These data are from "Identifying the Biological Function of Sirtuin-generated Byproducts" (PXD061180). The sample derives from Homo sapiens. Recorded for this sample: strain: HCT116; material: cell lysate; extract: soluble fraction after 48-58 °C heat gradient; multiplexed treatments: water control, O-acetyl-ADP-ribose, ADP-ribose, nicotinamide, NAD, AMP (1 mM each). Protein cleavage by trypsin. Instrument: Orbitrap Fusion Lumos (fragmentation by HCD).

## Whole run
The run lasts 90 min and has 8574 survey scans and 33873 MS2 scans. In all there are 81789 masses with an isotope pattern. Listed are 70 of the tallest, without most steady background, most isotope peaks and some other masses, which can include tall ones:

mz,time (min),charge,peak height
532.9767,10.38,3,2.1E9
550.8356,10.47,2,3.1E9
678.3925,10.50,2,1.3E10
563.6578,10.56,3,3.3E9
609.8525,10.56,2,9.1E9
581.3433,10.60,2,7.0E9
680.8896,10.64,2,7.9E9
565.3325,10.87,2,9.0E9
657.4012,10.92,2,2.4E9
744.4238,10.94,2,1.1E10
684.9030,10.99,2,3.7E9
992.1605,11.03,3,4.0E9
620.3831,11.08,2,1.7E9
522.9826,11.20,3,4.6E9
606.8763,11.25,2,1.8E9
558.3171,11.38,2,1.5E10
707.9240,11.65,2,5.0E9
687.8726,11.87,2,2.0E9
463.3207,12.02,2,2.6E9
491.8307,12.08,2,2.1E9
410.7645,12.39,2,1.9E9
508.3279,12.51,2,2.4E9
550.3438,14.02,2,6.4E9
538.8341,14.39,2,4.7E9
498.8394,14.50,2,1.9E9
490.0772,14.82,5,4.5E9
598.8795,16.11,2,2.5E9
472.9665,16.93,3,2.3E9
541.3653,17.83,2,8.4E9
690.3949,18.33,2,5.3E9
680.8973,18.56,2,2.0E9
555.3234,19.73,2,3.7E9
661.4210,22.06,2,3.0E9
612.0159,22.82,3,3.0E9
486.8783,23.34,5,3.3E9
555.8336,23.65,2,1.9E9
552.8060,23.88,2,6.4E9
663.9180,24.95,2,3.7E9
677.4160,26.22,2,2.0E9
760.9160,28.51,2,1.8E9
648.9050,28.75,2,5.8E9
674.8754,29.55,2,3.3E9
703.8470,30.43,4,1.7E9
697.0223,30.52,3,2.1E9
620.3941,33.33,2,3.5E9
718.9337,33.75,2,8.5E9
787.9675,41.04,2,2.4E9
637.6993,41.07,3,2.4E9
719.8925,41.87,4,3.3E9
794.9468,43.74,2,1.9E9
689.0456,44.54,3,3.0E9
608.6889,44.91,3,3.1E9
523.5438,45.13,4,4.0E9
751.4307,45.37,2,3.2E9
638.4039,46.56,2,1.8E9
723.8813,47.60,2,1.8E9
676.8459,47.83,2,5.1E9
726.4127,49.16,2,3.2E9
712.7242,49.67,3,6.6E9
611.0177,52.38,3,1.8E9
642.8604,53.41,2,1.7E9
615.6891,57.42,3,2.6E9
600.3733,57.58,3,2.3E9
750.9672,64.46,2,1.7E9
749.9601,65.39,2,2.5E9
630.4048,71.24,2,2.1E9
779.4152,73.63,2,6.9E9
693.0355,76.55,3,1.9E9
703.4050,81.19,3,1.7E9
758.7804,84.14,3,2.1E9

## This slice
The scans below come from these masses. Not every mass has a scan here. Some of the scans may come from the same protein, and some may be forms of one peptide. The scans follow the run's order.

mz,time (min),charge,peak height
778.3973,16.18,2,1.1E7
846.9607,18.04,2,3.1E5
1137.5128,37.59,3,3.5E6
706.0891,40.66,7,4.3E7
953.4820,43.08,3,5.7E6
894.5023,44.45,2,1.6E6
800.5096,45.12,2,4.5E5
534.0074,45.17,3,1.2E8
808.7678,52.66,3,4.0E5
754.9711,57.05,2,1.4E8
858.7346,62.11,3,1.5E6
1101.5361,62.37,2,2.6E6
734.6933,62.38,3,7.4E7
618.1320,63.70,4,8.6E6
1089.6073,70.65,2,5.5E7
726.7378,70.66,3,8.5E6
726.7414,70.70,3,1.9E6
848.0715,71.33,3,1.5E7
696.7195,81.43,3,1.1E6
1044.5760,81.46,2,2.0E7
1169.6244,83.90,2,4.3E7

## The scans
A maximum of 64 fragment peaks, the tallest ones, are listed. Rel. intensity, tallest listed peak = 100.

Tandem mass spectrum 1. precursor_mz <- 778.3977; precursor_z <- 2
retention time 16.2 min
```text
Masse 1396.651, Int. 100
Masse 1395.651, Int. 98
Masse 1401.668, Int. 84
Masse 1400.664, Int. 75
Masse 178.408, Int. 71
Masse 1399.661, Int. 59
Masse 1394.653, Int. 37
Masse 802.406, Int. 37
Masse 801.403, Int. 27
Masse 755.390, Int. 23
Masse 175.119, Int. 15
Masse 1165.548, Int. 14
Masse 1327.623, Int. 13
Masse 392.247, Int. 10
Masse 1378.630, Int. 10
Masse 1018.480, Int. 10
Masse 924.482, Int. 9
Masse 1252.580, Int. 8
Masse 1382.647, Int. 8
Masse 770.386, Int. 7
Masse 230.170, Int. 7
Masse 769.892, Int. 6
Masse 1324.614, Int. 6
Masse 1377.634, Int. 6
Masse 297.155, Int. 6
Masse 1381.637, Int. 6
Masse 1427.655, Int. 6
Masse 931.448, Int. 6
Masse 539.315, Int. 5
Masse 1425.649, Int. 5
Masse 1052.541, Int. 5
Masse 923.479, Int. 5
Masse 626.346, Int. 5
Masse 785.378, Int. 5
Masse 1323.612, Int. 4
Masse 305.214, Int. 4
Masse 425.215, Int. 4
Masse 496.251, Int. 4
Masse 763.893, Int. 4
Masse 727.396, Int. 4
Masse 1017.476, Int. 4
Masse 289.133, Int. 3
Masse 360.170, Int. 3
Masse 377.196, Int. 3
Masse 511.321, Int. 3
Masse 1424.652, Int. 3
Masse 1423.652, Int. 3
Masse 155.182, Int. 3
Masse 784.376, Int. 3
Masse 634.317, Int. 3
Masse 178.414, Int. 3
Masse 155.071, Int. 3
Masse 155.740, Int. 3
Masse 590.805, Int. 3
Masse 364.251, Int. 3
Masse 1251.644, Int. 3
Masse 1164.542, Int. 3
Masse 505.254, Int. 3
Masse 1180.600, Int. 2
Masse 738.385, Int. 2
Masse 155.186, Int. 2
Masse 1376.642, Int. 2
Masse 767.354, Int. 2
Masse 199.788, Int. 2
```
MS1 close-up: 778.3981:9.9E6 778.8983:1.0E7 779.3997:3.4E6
Candidates, best first:
  (tmtpro)-SFSEPAQQAMR - 90%
Protein: Lysosomal alpha-glucosidase (GAA, P10253)
Identified fragments:
ion	m/z
y1	175.12
y2-NH3	289.13
whole tag	305.21
y3-NH3	360.17
a1	364.25
y3	377.20
b1	392.25
y4	505.25
a2	511.32
b2	539.32
b3	626.35
a4	727.40
b4	755.39
y7-NH3	784.38
y7	801.40
b6	923.48
y9	1017.48
y10	1164.54

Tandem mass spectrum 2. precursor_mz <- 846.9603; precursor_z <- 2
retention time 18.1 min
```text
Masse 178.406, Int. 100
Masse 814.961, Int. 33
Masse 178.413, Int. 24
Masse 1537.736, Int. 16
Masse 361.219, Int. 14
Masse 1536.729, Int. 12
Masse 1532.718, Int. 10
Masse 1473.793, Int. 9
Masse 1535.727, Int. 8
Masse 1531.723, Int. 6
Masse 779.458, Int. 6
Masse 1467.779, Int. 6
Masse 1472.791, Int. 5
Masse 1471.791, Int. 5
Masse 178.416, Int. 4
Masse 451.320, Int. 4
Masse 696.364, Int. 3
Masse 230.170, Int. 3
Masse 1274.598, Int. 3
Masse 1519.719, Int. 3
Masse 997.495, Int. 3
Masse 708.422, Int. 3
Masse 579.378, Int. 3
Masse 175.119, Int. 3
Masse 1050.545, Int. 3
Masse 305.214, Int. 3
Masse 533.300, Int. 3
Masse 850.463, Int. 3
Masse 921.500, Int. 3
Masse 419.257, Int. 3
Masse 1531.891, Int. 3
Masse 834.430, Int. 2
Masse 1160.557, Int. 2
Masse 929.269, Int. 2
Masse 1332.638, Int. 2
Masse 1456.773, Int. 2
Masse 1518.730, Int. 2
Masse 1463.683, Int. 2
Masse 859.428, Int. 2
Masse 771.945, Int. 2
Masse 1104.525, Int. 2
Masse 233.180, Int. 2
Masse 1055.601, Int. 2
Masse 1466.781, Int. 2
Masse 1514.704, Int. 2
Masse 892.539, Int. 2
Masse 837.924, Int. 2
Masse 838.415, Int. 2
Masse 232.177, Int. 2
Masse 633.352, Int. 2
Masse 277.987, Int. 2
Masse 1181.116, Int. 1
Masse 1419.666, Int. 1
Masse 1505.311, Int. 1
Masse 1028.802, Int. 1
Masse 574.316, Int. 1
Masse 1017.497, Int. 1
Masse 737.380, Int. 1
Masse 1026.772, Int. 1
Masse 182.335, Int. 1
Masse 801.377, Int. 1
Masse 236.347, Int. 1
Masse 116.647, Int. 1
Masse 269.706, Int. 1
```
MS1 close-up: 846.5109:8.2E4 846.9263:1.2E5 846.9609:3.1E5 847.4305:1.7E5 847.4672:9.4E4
Candidates, best first:
  (tmtpro)-GM(ox)EYLAEQK(tmtpro) - 90%
Protein: Macrophage-stimulating protein receptor (MST1R, Q04912)
Identified fragments:
ion	m/z
whole tag	305.21
y1	451.32
b3-CH4SO	574.32
y2	579.38
y3	708.42
b4-CH4SO	737.38
y4	779.46
b4	801.38
p-CH4SO^2+	814.96
b5-CH4SO	850.46
y5	892.54
b6-CH4SO	921.50
b7-CH4SO	1050.55
y6	1055.60

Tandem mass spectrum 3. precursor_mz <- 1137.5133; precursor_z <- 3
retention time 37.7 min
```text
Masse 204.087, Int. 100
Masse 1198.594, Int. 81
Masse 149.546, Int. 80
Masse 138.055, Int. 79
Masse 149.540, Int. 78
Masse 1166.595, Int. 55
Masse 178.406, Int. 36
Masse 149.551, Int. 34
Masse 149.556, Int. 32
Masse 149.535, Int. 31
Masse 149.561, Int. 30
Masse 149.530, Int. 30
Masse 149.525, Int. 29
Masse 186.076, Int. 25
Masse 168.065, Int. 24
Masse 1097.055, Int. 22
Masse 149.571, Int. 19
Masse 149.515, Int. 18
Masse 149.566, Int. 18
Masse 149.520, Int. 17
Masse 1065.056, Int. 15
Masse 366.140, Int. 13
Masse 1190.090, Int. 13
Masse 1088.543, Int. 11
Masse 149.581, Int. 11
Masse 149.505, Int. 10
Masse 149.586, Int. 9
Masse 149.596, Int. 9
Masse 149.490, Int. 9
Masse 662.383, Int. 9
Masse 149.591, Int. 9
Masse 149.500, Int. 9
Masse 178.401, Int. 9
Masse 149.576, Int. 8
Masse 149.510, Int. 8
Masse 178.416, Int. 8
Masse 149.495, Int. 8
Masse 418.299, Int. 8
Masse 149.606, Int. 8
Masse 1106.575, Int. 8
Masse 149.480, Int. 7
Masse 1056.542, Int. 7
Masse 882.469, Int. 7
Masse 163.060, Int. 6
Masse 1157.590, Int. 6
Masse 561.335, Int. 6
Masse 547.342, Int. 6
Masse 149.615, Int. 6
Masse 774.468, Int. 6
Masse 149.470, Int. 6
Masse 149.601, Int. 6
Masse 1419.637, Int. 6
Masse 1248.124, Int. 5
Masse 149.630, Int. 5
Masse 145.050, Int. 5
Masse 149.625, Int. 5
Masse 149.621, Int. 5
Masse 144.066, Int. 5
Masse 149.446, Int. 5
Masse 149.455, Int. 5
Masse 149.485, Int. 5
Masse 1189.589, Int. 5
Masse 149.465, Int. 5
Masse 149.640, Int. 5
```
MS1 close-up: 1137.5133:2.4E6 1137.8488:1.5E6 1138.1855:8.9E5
Candidates, best first:
  (tmtpro)-LEN(HexNAc2Hex5)LSSSEM(ox)GYTATLTR picked at isotope +1 - 90%
Protein: Lysosomal alpha-glucosidase (GAA, P10253)
Identified fragments:
ion	m/z
HexNAc fragment	138.06
HexNAc fragment	144.07
HexNAc-2H2O	168.07
HexNAc-H2O	186.08
HexNAc	204.09
HexHexNAc	366.14
b1	418.30
b2	547.34
y5	561.34
y6	662.38
b4	774.47
y8	882.47
Y0^2+	1097.06
Y1^2+	1198.59
y13	1419.64

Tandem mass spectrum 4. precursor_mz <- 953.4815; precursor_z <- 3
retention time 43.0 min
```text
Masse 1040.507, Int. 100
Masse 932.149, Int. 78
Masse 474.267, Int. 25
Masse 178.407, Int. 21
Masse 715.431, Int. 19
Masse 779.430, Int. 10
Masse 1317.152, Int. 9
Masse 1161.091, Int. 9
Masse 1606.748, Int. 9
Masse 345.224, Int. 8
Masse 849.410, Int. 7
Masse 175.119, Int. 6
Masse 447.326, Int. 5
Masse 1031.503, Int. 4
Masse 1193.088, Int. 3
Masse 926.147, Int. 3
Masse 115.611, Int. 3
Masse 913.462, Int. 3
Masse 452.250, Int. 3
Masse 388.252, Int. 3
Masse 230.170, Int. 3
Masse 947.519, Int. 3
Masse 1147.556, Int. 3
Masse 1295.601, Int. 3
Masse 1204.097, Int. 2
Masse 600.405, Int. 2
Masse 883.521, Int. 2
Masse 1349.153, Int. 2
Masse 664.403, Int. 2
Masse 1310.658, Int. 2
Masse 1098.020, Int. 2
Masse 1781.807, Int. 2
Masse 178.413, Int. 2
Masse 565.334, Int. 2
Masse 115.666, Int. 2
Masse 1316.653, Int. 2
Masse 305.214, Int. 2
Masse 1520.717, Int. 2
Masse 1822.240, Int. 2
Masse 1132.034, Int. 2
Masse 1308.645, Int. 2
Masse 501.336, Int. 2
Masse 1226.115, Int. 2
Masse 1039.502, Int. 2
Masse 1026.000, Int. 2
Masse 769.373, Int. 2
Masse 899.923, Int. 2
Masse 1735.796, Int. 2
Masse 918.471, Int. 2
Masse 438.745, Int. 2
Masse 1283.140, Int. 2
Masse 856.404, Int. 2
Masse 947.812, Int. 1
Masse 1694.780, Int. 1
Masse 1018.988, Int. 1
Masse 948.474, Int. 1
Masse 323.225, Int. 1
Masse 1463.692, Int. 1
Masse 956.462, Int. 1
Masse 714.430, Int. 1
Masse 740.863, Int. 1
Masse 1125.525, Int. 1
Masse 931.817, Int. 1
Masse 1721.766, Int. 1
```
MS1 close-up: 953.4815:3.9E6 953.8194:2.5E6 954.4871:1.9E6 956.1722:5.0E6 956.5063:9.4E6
Candidates, best first:
  (tmtpro)-M(ox)IVDPAISSSGPAGSYRPYDEGLR - 99%
Protein: Lysosomal alpha-glucosidase (GAA, P10253)
Identified fragments:
ion	m/z
y1	175.12
whole tag	305.21
y3	345.22
b1	452.25
y4	474.27
b2-CH4SO	501.34
b2	565.33
b3-CH4SO	600.41
b3	664.40
b4-CH4SO	715.43
y13^2+	740.86
y14^2+	769.37
b4	779.43
y7	849.41
y16^2+	856.40
b6-CH4SO	883.52
y17^2+	899.92
p-CH4SO^3+	932.15
b6	947.52
p-NH3^3+	947.81
y18^2+	956.46
y20-H2O^2+	1031.50
y20^2+	1040.51
y21^2+	1098.02
y22^2+	1147.56
b20^2+	1193.09
y23^2+	1204.10
y11-NH3	1295.60
y13-NH3	1463.69
y14-NH3	1520.72
y15-H2O	1606.75
y16-NH3	1694.78
y17-NH3	1781.81

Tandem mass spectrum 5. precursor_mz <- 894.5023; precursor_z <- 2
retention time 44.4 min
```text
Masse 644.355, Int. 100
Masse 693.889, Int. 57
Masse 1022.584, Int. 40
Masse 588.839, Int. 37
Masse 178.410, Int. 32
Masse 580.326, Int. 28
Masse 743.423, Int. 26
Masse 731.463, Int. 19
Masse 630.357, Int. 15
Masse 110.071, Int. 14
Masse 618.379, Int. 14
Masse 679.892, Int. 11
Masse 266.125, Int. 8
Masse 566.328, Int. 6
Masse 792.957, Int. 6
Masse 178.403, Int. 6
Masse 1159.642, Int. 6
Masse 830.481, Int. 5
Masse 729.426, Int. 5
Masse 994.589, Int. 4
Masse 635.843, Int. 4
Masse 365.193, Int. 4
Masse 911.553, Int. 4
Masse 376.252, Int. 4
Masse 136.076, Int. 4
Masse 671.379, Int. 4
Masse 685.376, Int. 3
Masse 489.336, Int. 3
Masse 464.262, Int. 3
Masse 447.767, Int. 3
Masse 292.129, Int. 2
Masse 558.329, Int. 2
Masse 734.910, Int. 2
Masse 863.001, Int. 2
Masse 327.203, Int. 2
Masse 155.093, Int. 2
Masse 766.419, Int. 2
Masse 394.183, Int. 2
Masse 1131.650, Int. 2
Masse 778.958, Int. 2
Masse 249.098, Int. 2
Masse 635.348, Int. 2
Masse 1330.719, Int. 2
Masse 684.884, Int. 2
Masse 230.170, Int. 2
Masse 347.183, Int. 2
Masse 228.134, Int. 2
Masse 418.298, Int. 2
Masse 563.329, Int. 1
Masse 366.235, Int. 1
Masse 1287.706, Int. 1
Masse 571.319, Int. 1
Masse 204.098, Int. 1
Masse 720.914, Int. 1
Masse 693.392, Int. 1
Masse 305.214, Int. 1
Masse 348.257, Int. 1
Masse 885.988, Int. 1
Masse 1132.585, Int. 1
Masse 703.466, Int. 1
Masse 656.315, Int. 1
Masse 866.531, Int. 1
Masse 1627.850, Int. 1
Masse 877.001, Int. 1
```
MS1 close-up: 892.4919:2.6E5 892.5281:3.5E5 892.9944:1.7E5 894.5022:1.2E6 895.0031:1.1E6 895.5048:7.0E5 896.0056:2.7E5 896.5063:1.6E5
Candidates, best first:
  (tmtpro)-ALEIYQHQVVVAN - 99%
Protein: Phosphopantothenate--cysteine ligase (PPCS, Q9HAB8)
Identified fragments:
ion	m/z
imm H	110.07
imm Y	136.08
y2	204.10
internal-QV	228.13
internal-QH	266.13
internal-YQ	292.13
whole tag	305.21
internal-QVV	327.20
a1	348.26
internal-HQV	365.19
b1	376.25
internal-QHQ	394.18
internal-HQVV	464.26
b2	489.34
b7-H2O^2+	571.32
b7^2+	580.33
b3	618.38
b8-H2O^2+	635.35
b8-NH3^2+	635.84
b8^2+	644.36
b9-H2O^2+	684.88
b9-NH3^2+	685.38
b9^2+	693.89
a4	703.47
b4	731.46
b10-NH3^2+	734.91
b10^2+	743.42
y7	766.42
b11^2+	792.96
p-NH3^2+	885.99
a6	994.59
b6	1022.58
a7	1131.65
b7	1159.64
b8	1287.71

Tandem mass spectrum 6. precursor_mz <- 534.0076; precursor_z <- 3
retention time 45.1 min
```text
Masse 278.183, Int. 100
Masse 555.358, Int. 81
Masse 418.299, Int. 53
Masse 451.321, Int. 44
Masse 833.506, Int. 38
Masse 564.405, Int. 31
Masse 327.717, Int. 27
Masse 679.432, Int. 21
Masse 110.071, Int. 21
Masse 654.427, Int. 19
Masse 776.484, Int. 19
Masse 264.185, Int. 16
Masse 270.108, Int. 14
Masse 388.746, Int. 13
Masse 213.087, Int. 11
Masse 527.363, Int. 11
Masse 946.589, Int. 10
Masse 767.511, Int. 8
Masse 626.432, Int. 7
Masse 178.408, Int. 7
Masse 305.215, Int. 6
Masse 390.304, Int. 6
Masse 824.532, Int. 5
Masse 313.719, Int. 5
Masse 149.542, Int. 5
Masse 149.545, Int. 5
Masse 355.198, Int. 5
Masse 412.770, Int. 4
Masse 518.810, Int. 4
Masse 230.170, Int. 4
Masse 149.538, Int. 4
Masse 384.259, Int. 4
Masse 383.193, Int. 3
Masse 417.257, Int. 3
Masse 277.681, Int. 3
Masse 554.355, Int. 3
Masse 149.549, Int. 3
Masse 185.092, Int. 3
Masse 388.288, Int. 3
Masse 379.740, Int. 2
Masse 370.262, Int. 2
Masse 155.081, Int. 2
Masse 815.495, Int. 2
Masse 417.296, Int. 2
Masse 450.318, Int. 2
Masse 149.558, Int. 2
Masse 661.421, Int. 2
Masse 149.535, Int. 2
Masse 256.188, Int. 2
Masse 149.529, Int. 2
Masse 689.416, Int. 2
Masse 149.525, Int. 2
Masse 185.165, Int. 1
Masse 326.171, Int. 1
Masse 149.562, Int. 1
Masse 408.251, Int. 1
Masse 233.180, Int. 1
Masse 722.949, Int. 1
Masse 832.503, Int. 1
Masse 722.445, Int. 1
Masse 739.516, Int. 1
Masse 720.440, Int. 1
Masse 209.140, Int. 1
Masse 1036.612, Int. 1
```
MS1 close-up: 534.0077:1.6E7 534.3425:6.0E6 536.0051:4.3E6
Candidates, best first:
  (tmtpro)-LHVLGPDLK(tmtpro) - 99%
Protein: Macrophage-stimulating protein receptor (MST1R, Q04912)
Identified fragments:
ion	m/z
imm H	110.07
internal-GP	155.08
internal-PD-CO	185.09
internal-PD	213.09
internal-GPD	270.11
b2^2+	278.18
whole tag	305.22
internal-PDL	326.17
b3^2+	327.72
y4-H2O^2+	379.74
internal-LGPD	383.19
b4^2+	384.26
y4^2+	388.75
a1	390.30
y5-H2O^2+	408.25
b5^2+	412.77
y5^2+	417.26
b1	418.30
y1	451.32
b7^2+	518.81
a2	527.36
b2	555.36
y2	564.41
a3	626.43
b3	654.43
y3-H2O	661.42
y3	679.43
a4	739.52
b4	767.51
y4	776.48
y5-H2O	815.50
b5	824.53
y5	833.51
y6	946.59
b7	1036.61

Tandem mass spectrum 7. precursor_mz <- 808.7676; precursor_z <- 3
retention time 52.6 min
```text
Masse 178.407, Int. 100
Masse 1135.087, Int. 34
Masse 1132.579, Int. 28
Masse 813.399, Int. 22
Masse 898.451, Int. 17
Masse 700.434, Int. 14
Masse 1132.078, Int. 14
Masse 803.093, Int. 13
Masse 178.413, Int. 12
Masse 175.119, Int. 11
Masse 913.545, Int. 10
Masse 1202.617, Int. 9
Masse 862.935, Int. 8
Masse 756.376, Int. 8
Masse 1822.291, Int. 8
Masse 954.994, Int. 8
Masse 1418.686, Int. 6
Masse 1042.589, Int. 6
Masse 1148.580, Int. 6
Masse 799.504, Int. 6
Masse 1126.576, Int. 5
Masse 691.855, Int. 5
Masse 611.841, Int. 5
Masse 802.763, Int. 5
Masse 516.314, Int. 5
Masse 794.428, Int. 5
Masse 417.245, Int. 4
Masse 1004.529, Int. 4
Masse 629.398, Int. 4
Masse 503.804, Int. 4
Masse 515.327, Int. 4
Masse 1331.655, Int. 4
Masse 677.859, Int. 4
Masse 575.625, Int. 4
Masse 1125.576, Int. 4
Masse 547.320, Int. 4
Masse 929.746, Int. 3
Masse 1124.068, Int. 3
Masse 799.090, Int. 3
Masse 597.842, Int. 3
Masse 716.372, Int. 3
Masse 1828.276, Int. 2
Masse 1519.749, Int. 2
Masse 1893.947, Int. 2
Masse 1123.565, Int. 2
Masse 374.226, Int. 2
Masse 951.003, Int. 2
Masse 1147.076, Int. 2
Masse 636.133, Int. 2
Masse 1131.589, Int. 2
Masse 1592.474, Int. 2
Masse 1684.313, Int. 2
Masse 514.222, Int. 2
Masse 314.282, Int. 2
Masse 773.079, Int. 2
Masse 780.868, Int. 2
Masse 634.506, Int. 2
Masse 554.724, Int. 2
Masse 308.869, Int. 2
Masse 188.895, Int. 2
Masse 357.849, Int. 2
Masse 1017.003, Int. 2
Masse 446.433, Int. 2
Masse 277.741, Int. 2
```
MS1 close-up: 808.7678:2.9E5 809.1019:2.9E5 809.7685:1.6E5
Candidates, best first:
  (tmtpro)-ARPYLTSEC(cam)ENVALVLER - 99%
Protein: Zinc finger protein 292 (ZNF292, O60281)
Identified fragments:
ion	m/z
y1	175.12
y3	417.25
b6^2+	503.80
b2-NH3	515.33
y4	516.31
b7^2+	547.32
b8^2+	611.84
b9^2+	691.86
y6	700.43
b10^2+	756.38
y7	799.50
p-H2O^3+	802.76
p-NH3^3+	803.09
b11^2+	813.40
b12^2+	862.94
b13^2+	898.45
y8	913.55
b14^2+	954.99
b15^2+	1004.53
y9	1042.59
y10	1202.62
y11	1331.66
y12	1418.69
y13	1519.75

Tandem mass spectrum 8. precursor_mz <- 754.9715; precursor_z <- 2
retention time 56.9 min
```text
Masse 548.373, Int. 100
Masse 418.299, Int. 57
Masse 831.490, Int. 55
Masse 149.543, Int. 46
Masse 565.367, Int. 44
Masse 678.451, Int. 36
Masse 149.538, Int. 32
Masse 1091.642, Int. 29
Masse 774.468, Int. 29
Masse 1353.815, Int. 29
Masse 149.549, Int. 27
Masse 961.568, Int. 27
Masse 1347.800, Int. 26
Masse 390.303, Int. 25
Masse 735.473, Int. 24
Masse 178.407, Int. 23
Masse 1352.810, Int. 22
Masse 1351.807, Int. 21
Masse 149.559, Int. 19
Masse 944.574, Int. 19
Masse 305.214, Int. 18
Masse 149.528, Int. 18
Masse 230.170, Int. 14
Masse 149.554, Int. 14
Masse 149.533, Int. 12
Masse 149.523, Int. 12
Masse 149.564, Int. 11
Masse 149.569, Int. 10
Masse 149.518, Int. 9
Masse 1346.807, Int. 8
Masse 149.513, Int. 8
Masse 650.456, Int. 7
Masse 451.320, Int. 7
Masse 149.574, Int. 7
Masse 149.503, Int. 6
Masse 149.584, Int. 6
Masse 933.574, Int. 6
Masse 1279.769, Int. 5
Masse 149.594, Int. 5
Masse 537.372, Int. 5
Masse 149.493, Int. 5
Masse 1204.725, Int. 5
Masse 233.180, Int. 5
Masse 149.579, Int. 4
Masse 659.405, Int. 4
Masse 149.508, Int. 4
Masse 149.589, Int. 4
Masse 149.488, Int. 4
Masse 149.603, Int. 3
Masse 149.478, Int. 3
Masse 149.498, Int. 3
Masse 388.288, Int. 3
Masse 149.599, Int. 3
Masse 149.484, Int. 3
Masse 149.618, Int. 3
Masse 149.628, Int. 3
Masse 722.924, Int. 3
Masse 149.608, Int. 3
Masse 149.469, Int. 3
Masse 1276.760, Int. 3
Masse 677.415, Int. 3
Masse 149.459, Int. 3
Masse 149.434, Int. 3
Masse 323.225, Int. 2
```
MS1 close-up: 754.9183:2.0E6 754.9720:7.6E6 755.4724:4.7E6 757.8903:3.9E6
Candidates, best first:
  (tmtpro)-IFLGPEPK(tmtpro) - 99%
Protein: Lysosomal alpha-glucosidase (GAA, P10253)
Identified fragments:
ion	m/z
whole tag	305.21
a1	390.30
b1	418.30
y1	451.32
a2	537.37
y2	548.37
b2	565.37
a3	650.46
y3-H2O	659.41
y3	677.42
b3	678.45
b4	735.47
y4	774.47
y5	831.49
a6	933.57
y6	944.57
b6	961.57
y7	1091.64

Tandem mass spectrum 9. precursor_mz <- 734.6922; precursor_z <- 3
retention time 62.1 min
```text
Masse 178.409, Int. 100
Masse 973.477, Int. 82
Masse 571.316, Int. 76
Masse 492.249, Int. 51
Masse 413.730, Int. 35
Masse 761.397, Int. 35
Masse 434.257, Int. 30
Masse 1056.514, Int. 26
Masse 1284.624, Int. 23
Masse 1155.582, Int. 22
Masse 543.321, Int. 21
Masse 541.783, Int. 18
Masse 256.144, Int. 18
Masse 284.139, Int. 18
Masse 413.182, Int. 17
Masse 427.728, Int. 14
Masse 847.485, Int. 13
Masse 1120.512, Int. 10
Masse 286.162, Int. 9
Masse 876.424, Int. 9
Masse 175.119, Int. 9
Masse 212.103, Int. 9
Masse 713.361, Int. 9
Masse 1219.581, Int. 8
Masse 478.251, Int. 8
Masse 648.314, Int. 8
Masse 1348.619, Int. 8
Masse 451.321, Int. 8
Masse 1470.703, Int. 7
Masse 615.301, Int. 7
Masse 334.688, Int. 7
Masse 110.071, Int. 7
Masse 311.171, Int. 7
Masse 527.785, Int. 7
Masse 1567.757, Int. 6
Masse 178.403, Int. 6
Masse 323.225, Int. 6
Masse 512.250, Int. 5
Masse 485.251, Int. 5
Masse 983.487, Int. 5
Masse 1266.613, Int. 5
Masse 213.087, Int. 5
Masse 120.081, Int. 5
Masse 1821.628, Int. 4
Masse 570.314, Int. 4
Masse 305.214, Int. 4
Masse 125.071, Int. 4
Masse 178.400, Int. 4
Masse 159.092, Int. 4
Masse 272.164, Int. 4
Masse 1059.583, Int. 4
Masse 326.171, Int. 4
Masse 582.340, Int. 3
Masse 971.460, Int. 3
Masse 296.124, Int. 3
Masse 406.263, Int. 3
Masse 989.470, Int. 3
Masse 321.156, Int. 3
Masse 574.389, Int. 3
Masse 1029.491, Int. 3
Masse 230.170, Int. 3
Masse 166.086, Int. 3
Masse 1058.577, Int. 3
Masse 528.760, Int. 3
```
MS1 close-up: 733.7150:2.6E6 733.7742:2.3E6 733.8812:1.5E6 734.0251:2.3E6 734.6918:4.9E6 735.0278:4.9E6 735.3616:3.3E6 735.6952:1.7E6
Candidates, best first:
  (tmtpro)-EHPWEVM(ox)PDLYFYR - 99%
Protein: Small ribosomal subunit protein uS2 (RPSA, P08865) (or a close relative)
Identified fragments:
ion	m/z
imm H	110.07
imm F	120.08
imm W	159.09
y1	175.12
internal-PD	213.09
internal-PW-CO	256.14
internal-PW	284.14
b2^2+	286.16
whole tag	305.21
y2-NH3	321.16
internal-PDL	326.17
b3^2+	334.69
a1	406.26
internal-PWE	413.18
b4^2+	427.73
b1	434.26
y3	485.25
b5^2+	492.25
internal-PWEV	512.25
b6^2+	541.78
a2	543.32
b2	571.32
b7^2+	615.30
y4	648.31
p-CH4SO^3+	713.36
y5	761.40
y6	876.42
y7	973.48
b5	983.49
y8-CH4SO	1056.51
y8	1120.51
y9-CH4SO	1155.58
y9	1219.58
y10-CH4SO	1284.62
y10	1348.62
y11-CH4SO	1470.70
y12-CH4SO	1567.76

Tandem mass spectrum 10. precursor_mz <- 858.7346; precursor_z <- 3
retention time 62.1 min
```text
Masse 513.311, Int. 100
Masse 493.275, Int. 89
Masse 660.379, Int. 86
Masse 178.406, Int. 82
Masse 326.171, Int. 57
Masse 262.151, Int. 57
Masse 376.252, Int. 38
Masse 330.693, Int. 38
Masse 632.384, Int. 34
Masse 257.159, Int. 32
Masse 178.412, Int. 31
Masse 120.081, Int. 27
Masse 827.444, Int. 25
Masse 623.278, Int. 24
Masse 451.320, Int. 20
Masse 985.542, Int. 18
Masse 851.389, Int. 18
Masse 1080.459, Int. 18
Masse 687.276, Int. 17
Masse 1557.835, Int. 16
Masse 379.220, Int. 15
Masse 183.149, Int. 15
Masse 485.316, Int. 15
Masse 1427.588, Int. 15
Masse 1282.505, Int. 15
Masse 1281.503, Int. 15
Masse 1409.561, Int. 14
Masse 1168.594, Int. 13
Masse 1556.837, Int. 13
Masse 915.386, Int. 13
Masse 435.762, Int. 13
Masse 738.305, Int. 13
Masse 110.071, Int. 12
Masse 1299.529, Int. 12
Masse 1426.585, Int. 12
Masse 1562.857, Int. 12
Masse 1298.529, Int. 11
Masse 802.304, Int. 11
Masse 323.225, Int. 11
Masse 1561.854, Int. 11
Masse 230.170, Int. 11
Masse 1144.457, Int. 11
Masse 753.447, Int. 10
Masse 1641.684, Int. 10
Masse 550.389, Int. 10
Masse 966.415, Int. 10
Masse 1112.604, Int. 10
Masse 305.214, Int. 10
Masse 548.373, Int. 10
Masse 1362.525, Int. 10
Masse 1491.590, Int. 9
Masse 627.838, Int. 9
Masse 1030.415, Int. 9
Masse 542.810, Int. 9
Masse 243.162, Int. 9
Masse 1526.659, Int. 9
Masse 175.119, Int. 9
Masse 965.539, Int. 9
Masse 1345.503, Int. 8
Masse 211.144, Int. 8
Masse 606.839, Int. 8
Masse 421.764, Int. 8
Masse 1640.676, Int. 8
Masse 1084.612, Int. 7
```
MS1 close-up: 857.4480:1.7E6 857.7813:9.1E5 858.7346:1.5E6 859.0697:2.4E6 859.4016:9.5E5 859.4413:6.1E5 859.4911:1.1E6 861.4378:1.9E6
Candidates, best first:
  (tmtpro)-AHFPLDVQW(diox)NDLDYM(ox)DSR - 90%
Protein: Lysosomal alpha-glucosidase (GAA, P10253)
Identified fragments:
ion	m/z
imm H	110.07
imm F	120.08
y1	175.12
internal-PL-CO	183.15
internal-PL	211.14
b2^2+	257.16
y2	262.15
whole tag	305.21
internal-PLD	326.17
b3^2+	330.69
b1	376.25
b4^2+	379.22
b5^2+	435.76
a2	485.32
b6^2+	493.28
b2	513.31
b7^2+	542.81
b8^2+	606.84
y5-CH4SO	623.28
a3	632.38
b3	660.38
y5	687.28
y6-CH4SO	738.31
y6	802.30
y7-CH4SO	851.39
y7	915.39
y8-CH4SO	966.42
b6	985.54
y8	1030.42
y9-CH4SO	1080.46
b7	1084.61
y9	1144.46
y10-CH4SO	1298.53
y10-CH4SO 13C	1299.53
y10-NH3	1345.50
y10	1362.53
y11-CH4SO	1426.59
y11-CH4SO 13C	1427.59
y13-CH4SO	1640.68
y13-CH4SO 13C	1641.68

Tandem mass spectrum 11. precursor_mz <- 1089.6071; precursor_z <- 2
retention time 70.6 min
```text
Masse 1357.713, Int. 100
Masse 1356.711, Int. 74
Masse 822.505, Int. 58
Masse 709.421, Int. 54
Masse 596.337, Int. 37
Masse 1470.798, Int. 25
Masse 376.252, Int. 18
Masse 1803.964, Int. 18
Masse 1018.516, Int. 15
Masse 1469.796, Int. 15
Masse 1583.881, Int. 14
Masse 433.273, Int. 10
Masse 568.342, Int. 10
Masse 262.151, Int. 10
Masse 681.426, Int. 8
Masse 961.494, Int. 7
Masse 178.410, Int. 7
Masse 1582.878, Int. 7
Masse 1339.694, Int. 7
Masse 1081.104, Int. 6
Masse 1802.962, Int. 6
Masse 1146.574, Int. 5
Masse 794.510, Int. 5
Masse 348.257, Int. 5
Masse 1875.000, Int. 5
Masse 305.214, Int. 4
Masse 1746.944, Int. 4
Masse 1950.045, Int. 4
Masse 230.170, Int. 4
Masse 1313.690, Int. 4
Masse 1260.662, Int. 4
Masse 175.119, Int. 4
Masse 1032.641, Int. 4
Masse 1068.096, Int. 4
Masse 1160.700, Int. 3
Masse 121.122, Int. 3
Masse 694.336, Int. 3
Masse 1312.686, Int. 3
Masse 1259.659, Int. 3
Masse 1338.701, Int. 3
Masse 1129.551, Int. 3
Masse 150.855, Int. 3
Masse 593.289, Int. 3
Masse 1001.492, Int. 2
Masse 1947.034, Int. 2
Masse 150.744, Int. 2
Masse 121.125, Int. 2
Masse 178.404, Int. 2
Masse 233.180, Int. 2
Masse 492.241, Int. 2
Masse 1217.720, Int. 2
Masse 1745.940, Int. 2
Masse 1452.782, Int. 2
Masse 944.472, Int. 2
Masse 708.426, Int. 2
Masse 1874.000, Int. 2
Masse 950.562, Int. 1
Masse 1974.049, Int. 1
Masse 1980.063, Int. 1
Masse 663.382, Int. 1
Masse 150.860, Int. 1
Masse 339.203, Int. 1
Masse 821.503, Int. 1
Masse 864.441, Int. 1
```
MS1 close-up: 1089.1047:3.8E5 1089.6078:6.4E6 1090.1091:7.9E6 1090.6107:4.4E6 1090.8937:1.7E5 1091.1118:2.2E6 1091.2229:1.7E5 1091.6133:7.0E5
Candidates, best first:
  (tmtpro)-AGYIIPLQGPGLTTTESR - 99%
Protein: Lysosomal alpha-glucosidase (GAA, P10253)
Identified fragments:
ion	m/z
y1	175.12
y2	262.15
whole tag	305.21
internal-PLQ	339.20
a1	348.26
b1	376.25
b2	433.27
y4	492.24
a3	568.34
y5	593.29
b3	596.34
a4	681.43
y6	694.34
b4	709.42
a5	794.51
b5	822.51
y8	864.44
y9-NH3	944.47
y9	961.49
y10-NH3	1001.49
y10	1018.52
b7	1032.64
p-NH3^2+	1081.10
y11-NH3	1129.55
y11	1146.57
b8	1160.70
b9	1217.72
y12	1259.66
y12 13C	1260.66
y13-H2O	1338.70
y13-NH3	1339.69
y13	1356.71
y13 13C	1357.71
y14-NH3	1452.78
y14	1469.80
y14 13C	1470.80
y15	1582.88
y16	1745.94
y17	1802.96

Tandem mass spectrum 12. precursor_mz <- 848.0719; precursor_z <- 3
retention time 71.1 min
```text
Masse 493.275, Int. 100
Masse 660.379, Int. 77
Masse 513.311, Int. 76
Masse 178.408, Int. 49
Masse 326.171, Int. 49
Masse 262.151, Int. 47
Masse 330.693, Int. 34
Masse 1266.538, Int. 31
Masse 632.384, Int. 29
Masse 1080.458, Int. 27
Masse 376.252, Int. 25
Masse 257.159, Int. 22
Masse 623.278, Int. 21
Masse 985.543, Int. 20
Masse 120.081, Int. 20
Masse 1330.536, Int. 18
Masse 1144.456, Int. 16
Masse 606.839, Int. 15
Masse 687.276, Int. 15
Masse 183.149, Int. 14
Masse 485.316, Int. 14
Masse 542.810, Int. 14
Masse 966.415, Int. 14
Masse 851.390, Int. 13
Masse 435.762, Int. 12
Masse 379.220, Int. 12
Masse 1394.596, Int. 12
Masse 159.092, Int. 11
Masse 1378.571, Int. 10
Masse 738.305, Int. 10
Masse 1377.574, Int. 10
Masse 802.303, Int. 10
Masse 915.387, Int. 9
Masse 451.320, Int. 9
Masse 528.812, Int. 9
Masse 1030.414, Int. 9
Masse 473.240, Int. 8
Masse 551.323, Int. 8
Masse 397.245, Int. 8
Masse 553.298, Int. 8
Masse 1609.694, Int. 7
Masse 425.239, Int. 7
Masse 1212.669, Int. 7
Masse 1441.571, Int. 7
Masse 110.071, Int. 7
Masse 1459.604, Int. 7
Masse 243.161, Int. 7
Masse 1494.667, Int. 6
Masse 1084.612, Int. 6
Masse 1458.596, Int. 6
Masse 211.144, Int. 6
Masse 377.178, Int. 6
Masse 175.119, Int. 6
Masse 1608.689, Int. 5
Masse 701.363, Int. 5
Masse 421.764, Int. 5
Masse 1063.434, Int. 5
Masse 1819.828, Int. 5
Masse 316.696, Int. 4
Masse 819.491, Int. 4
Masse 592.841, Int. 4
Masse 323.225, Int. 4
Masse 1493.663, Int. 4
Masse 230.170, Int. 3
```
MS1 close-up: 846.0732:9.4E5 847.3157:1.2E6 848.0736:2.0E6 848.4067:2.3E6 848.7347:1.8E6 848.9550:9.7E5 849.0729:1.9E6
Against scan 10, the neutral mass is about 31.99 Da lighter. The peaks in common include that scan's b8^2+, y1, y2, y5, y6, y7, y8 and y9. Shifted by that mass: scan 10's y10 to 1330.54.
Candidates, best first:
  (tmtpro)-AHFPLDVQWNDLDYM(ox)DSR - 99%
Protein: Lysosomal alpha-glucosidase (GAA, P10253)
Identified fragments:
ion	m/z
imm H	110.07
imm F	120.08
imm W	159.09
y1	175.12
internal-PL-CO	183.15
internal-PL	211.14
b2^2+	257.16
y2	262.15
internal-PLD	326.17
b3^2+	330.69
b1	376.25
y3	377.18
b4^2+	379.22
internal-PLDV	425.24
b5^2+	435.76
internal-FPLD	473.24
a2	485.32
b6^2+	493.28
b2	513.31
b7^2+	542.81
internal-PLDVQ	553.30
b8^2+	606.84
y5-CH4SO	623.28
a3	632.38
b3	660.38
y5	687.28
y6-CH4SO	738.31
y6	802.30
y7-CH4SO	851.39
y7	915.39
y8-CH4SO	966.42
b6	985.54
y8	1030.41
y9-CH4SO	1080.46
b7	1084.61
y9	1144.46
b8	1212.67
y10-CH4SO	1266.54
y10	1330.54
y11-CH4SO	1394.60
y11-NH3	1441.57
y11	1458.60
y11 13C	1459.60
y12-CH4SO	1493.66
y12-CH4SO 13C	1494.67
y13-CH4SO	1608.69
y13-CH4SO 13C	1609.69

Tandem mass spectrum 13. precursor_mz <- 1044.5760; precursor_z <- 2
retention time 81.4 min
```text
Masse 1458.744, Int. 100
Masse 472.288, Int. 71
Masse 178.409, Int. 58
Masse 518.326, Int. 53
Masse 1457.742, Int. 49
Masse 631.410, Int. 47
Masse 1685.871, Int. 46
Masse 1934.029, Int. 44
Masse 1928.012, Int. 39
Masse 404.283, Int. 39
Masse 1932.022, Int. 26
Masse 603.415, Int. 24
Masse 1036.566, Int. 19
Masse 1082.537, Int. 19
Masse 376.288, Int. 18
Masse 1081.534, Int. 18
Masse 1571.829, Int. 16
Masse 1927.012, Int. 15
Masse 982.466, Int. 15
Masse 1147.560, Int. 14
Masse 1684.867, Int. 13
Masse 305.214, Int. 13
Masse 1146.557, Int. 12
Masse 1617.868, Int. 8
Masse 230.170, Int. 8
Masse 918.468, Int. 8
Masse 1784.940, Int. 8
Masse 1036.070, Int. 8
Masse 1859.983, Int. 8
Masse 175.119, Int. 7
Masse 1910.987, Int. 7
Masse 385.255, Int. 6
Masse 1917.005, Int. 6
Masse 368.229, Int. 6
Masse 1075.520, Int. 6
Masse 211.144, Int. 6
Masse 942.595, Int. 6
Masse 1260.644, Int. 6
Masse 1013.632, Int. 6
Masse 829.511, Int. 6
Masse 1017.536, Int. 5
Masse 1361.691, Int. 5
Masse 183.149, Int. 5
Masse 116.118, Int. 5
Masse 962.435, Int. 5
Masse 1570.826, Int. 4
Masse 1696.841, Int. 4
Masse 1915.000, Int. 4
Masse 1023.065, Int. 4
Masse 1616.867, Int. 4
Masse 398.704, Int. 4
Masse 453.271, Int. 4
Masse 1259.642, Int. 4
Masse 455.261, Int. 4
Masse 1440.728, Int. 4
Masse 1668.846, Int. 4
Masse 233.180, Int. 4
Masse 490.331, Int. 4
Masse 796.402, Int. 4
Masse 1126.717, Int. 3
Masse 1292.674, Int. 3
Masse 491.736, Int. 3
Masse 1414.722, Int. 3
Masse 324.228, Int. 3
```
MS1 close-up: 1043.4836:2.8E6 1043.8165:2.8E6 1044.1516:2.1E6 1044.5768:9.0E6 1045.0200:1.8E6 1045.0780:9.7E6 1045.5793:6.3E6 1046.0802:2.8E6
Candidates, best first:
  (tmtpro)-VNLPTIALC(cam)NTDSPLR - 99%
Protein: Small ribosomal subunit protein uS2 (RPSA, P08865) (or a close relative)
Identified fragments:
ion	m/z
y1	175.12
internal-LP-CO	183.15
internal-LP	211.14
whole tag	305.21
y3-NH3	368.23
a1	376.29
y3	385.26
b1	404.28
y4-NH3	455.26
y4	472.29
a2	490.33
b2	518.33
a3	603.42
b3	631.41
b5	829.51
b6	942.60
y8	962.44
b7	1013.63
p-NH3^2+	1036.07
y9	1075.52
b8	1126.72
y10	1146.56
y10 13C	1147.56
y11	1259.64
y13-NH3	1440.73
y13	1457.74
y14	1570.83
b12	1616.87
y15	1684.87
b13-H2O	1685.87

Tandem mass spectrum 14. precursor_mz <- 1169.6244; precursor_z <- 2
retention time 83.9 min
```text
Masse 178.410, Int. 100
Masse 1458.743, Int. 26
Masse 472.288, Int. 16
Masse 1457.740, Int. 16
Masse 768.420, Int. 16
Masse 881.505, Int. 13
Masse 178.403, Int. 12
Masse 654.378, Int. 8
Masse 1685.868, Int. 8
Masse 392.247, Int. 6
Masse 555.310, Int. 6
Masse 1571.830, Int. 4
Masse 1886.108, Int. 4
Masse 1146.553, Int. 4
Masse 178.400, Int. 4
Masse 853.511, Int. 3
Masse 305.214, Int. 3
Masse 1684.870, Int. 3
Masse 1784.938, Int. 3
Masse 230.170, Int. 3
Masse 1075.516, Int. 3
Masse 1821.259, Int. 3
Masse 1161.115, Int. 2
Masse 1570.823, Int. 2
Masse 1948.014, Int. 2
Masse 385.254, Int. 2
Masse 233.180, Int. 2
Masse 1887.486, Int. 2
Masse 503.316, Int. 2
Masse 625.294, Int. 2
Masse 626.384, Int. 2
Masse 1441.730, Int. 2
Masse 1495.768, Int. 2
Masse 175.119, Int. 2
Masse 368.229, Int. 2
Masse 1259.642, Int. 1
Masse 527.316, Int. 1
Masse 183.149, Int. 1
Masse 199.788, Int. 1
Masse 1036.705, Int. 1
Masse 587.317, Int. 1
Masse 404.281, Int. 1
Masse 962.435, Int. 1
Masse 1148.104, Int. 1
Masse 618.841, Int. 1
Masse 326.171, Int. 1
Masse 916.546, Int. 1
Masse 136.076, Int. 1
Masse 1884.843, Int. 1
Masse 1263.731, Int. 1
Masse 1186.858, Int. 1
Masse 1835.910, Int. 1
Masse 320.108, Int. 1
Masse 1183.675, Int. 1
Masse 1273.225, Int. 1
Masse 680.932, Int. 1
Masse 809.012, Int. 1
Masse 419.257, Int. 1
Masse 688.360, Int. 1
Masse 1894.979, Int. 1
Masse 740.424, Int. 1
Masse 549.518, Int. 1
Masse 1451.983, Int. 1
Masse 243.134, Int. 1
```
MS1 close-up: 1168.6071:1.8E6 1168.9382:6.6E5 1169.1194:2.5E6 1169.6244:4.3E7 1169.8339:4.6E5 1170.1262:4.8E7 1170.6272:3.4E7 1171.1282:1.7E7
Relative to scan 13, the neutral mass is about 250.10 Da heavier. Recurring here: scan 13's y4, y8, y9, y10, y11, y13, y14 and y15. Shifted by that mass: scan 13's b1 to 654.38 (b3 here), b2 to 768.42 (b4 here), b3 to 881.51 (b5 here), b7 to 1263.73 (b9 here).
Candidates, best first:
  (tmtpro)-SYVNLPTIALC(cam)NTDSPLR - 99%
Protein: Small ribosomal subunit protein uS2 (RPSA, P08865) (or a close relative)
Identified fragments:
ion	m/z
imm Y	136.08
y1	175.12
whole tag	305.21
y3-NH3	368.23
y3	385.25
b1	392.25
y4	472.29
a2	527.32
b2	555.31
y5	587.32
a3	626.38
b3	654.38
y6	688.36
a4	740.42
b4	768.42
a5	853.51
b5	881.51
y8	962.44
y9	1075.52
y10	1146.55
p-NH3^2+	1161.12
y11	1259.64
b9	1263.73
y13	1457.74
y13 13C	1458.74
y14	1570.82
y15	1684.87

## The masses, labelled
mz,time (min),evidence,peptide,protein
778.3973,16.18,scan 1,(tmtpro)-SFSEPAQQAMR,GAA
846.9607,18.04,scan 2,(tmtpro)-GM(ox)EYLAEQK(tmtpro),MST1R
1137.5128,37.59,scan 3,(tmtpro)-LEN(HexNAc2Hex5)LSSSEM(ox)GYTATLTR picked at isotope +1,GAA
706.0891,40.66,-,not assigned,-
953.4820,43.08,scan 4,(tmtpro)-M(ox)IVDPAISSSGPAGSYRPYDEGLR,GAA
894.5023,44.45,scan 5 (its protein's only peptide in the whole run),(tmtpro)-ALEIYQHQVVVAN,PPCS (rests on one peptide)
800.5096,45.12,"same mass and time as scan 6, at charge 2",(tmtpro)-LHVLGPDLK(tmtpro),MST1R
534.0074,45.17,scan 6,(tmtpro)-LHVLGPDLK(tmtpro),MST1R
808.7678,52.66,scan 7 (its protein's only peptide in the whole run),(tmtpro)-ARPYLTSEC(cam)ENVALVLER,ZNF292 (rests on one peptide)
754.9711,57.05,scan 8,(tmtpro)-IFLGPEPK(tmtpro),GAA
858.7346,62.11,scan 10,(tmtpro)-AHFPLDVQW(diox)NDLDYM(ox)DSR,GAA
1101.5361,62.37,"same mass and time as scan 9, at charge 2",(tmtpro)-EHPWEVM(ox)PDLYFYR,RPSA (or a close relative)
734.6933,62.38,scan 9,(tmtpro)-EHPWEVM(ox)PDLYFYR,RPSA (or a close relative)
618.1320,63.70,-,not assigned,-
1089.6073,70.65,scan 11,(tmtpro)-AGYIIPLQGPGLTTTESR,GAA
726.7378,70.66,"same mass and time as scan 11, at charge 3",(tmtpro)-AGYIIPLQGPGLTTTESR,GAA
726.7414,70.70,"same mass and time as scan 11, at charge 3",(tmtpro)-AGYIIPLQGPGLTTTESR,GAA
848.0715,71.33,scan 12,(tmtpro)-AHFPLDVQWNDLDYM(ox)DSR,GAA
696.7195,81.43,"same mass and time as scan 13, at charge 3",(tmtpro)-VNLPTIALC(cam)NTDSPLR,RPSA (or a close relative)
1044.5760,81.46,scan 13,(tmtpro)-VNLPTIALC(cam)NTDSPLR,RPSA (or a close relative)
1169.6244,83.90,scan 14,(tmtpro)-SYVNLPTIALC(cam)NTDSPLR,RPSA (or a close relative)

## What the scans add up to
- Scans 1, 3, 4, 8, 10, 11 and 12: 6 peptides of Lysosomal alpha-glucosidase (GAA, P10253). These scans cover residues 138-154, 341-348, 394-411, 440-463, 686-696 and 820-837 of its 952 residues.
- Scans 2 and 6: 2 peptides of Macrophage-stimulating protein receptor (MST1R, Q04912). These scans cover residues 78-86 and 1195-1203 of its 1400 residues.
- Scans 9, 13 and 14: 3 peptides of Small ribosomal subunit protein uS2 (RPSA, P08865). These scans cover residues 138-155 and 192-205 of its 295 residues. Each could also come from a close relative.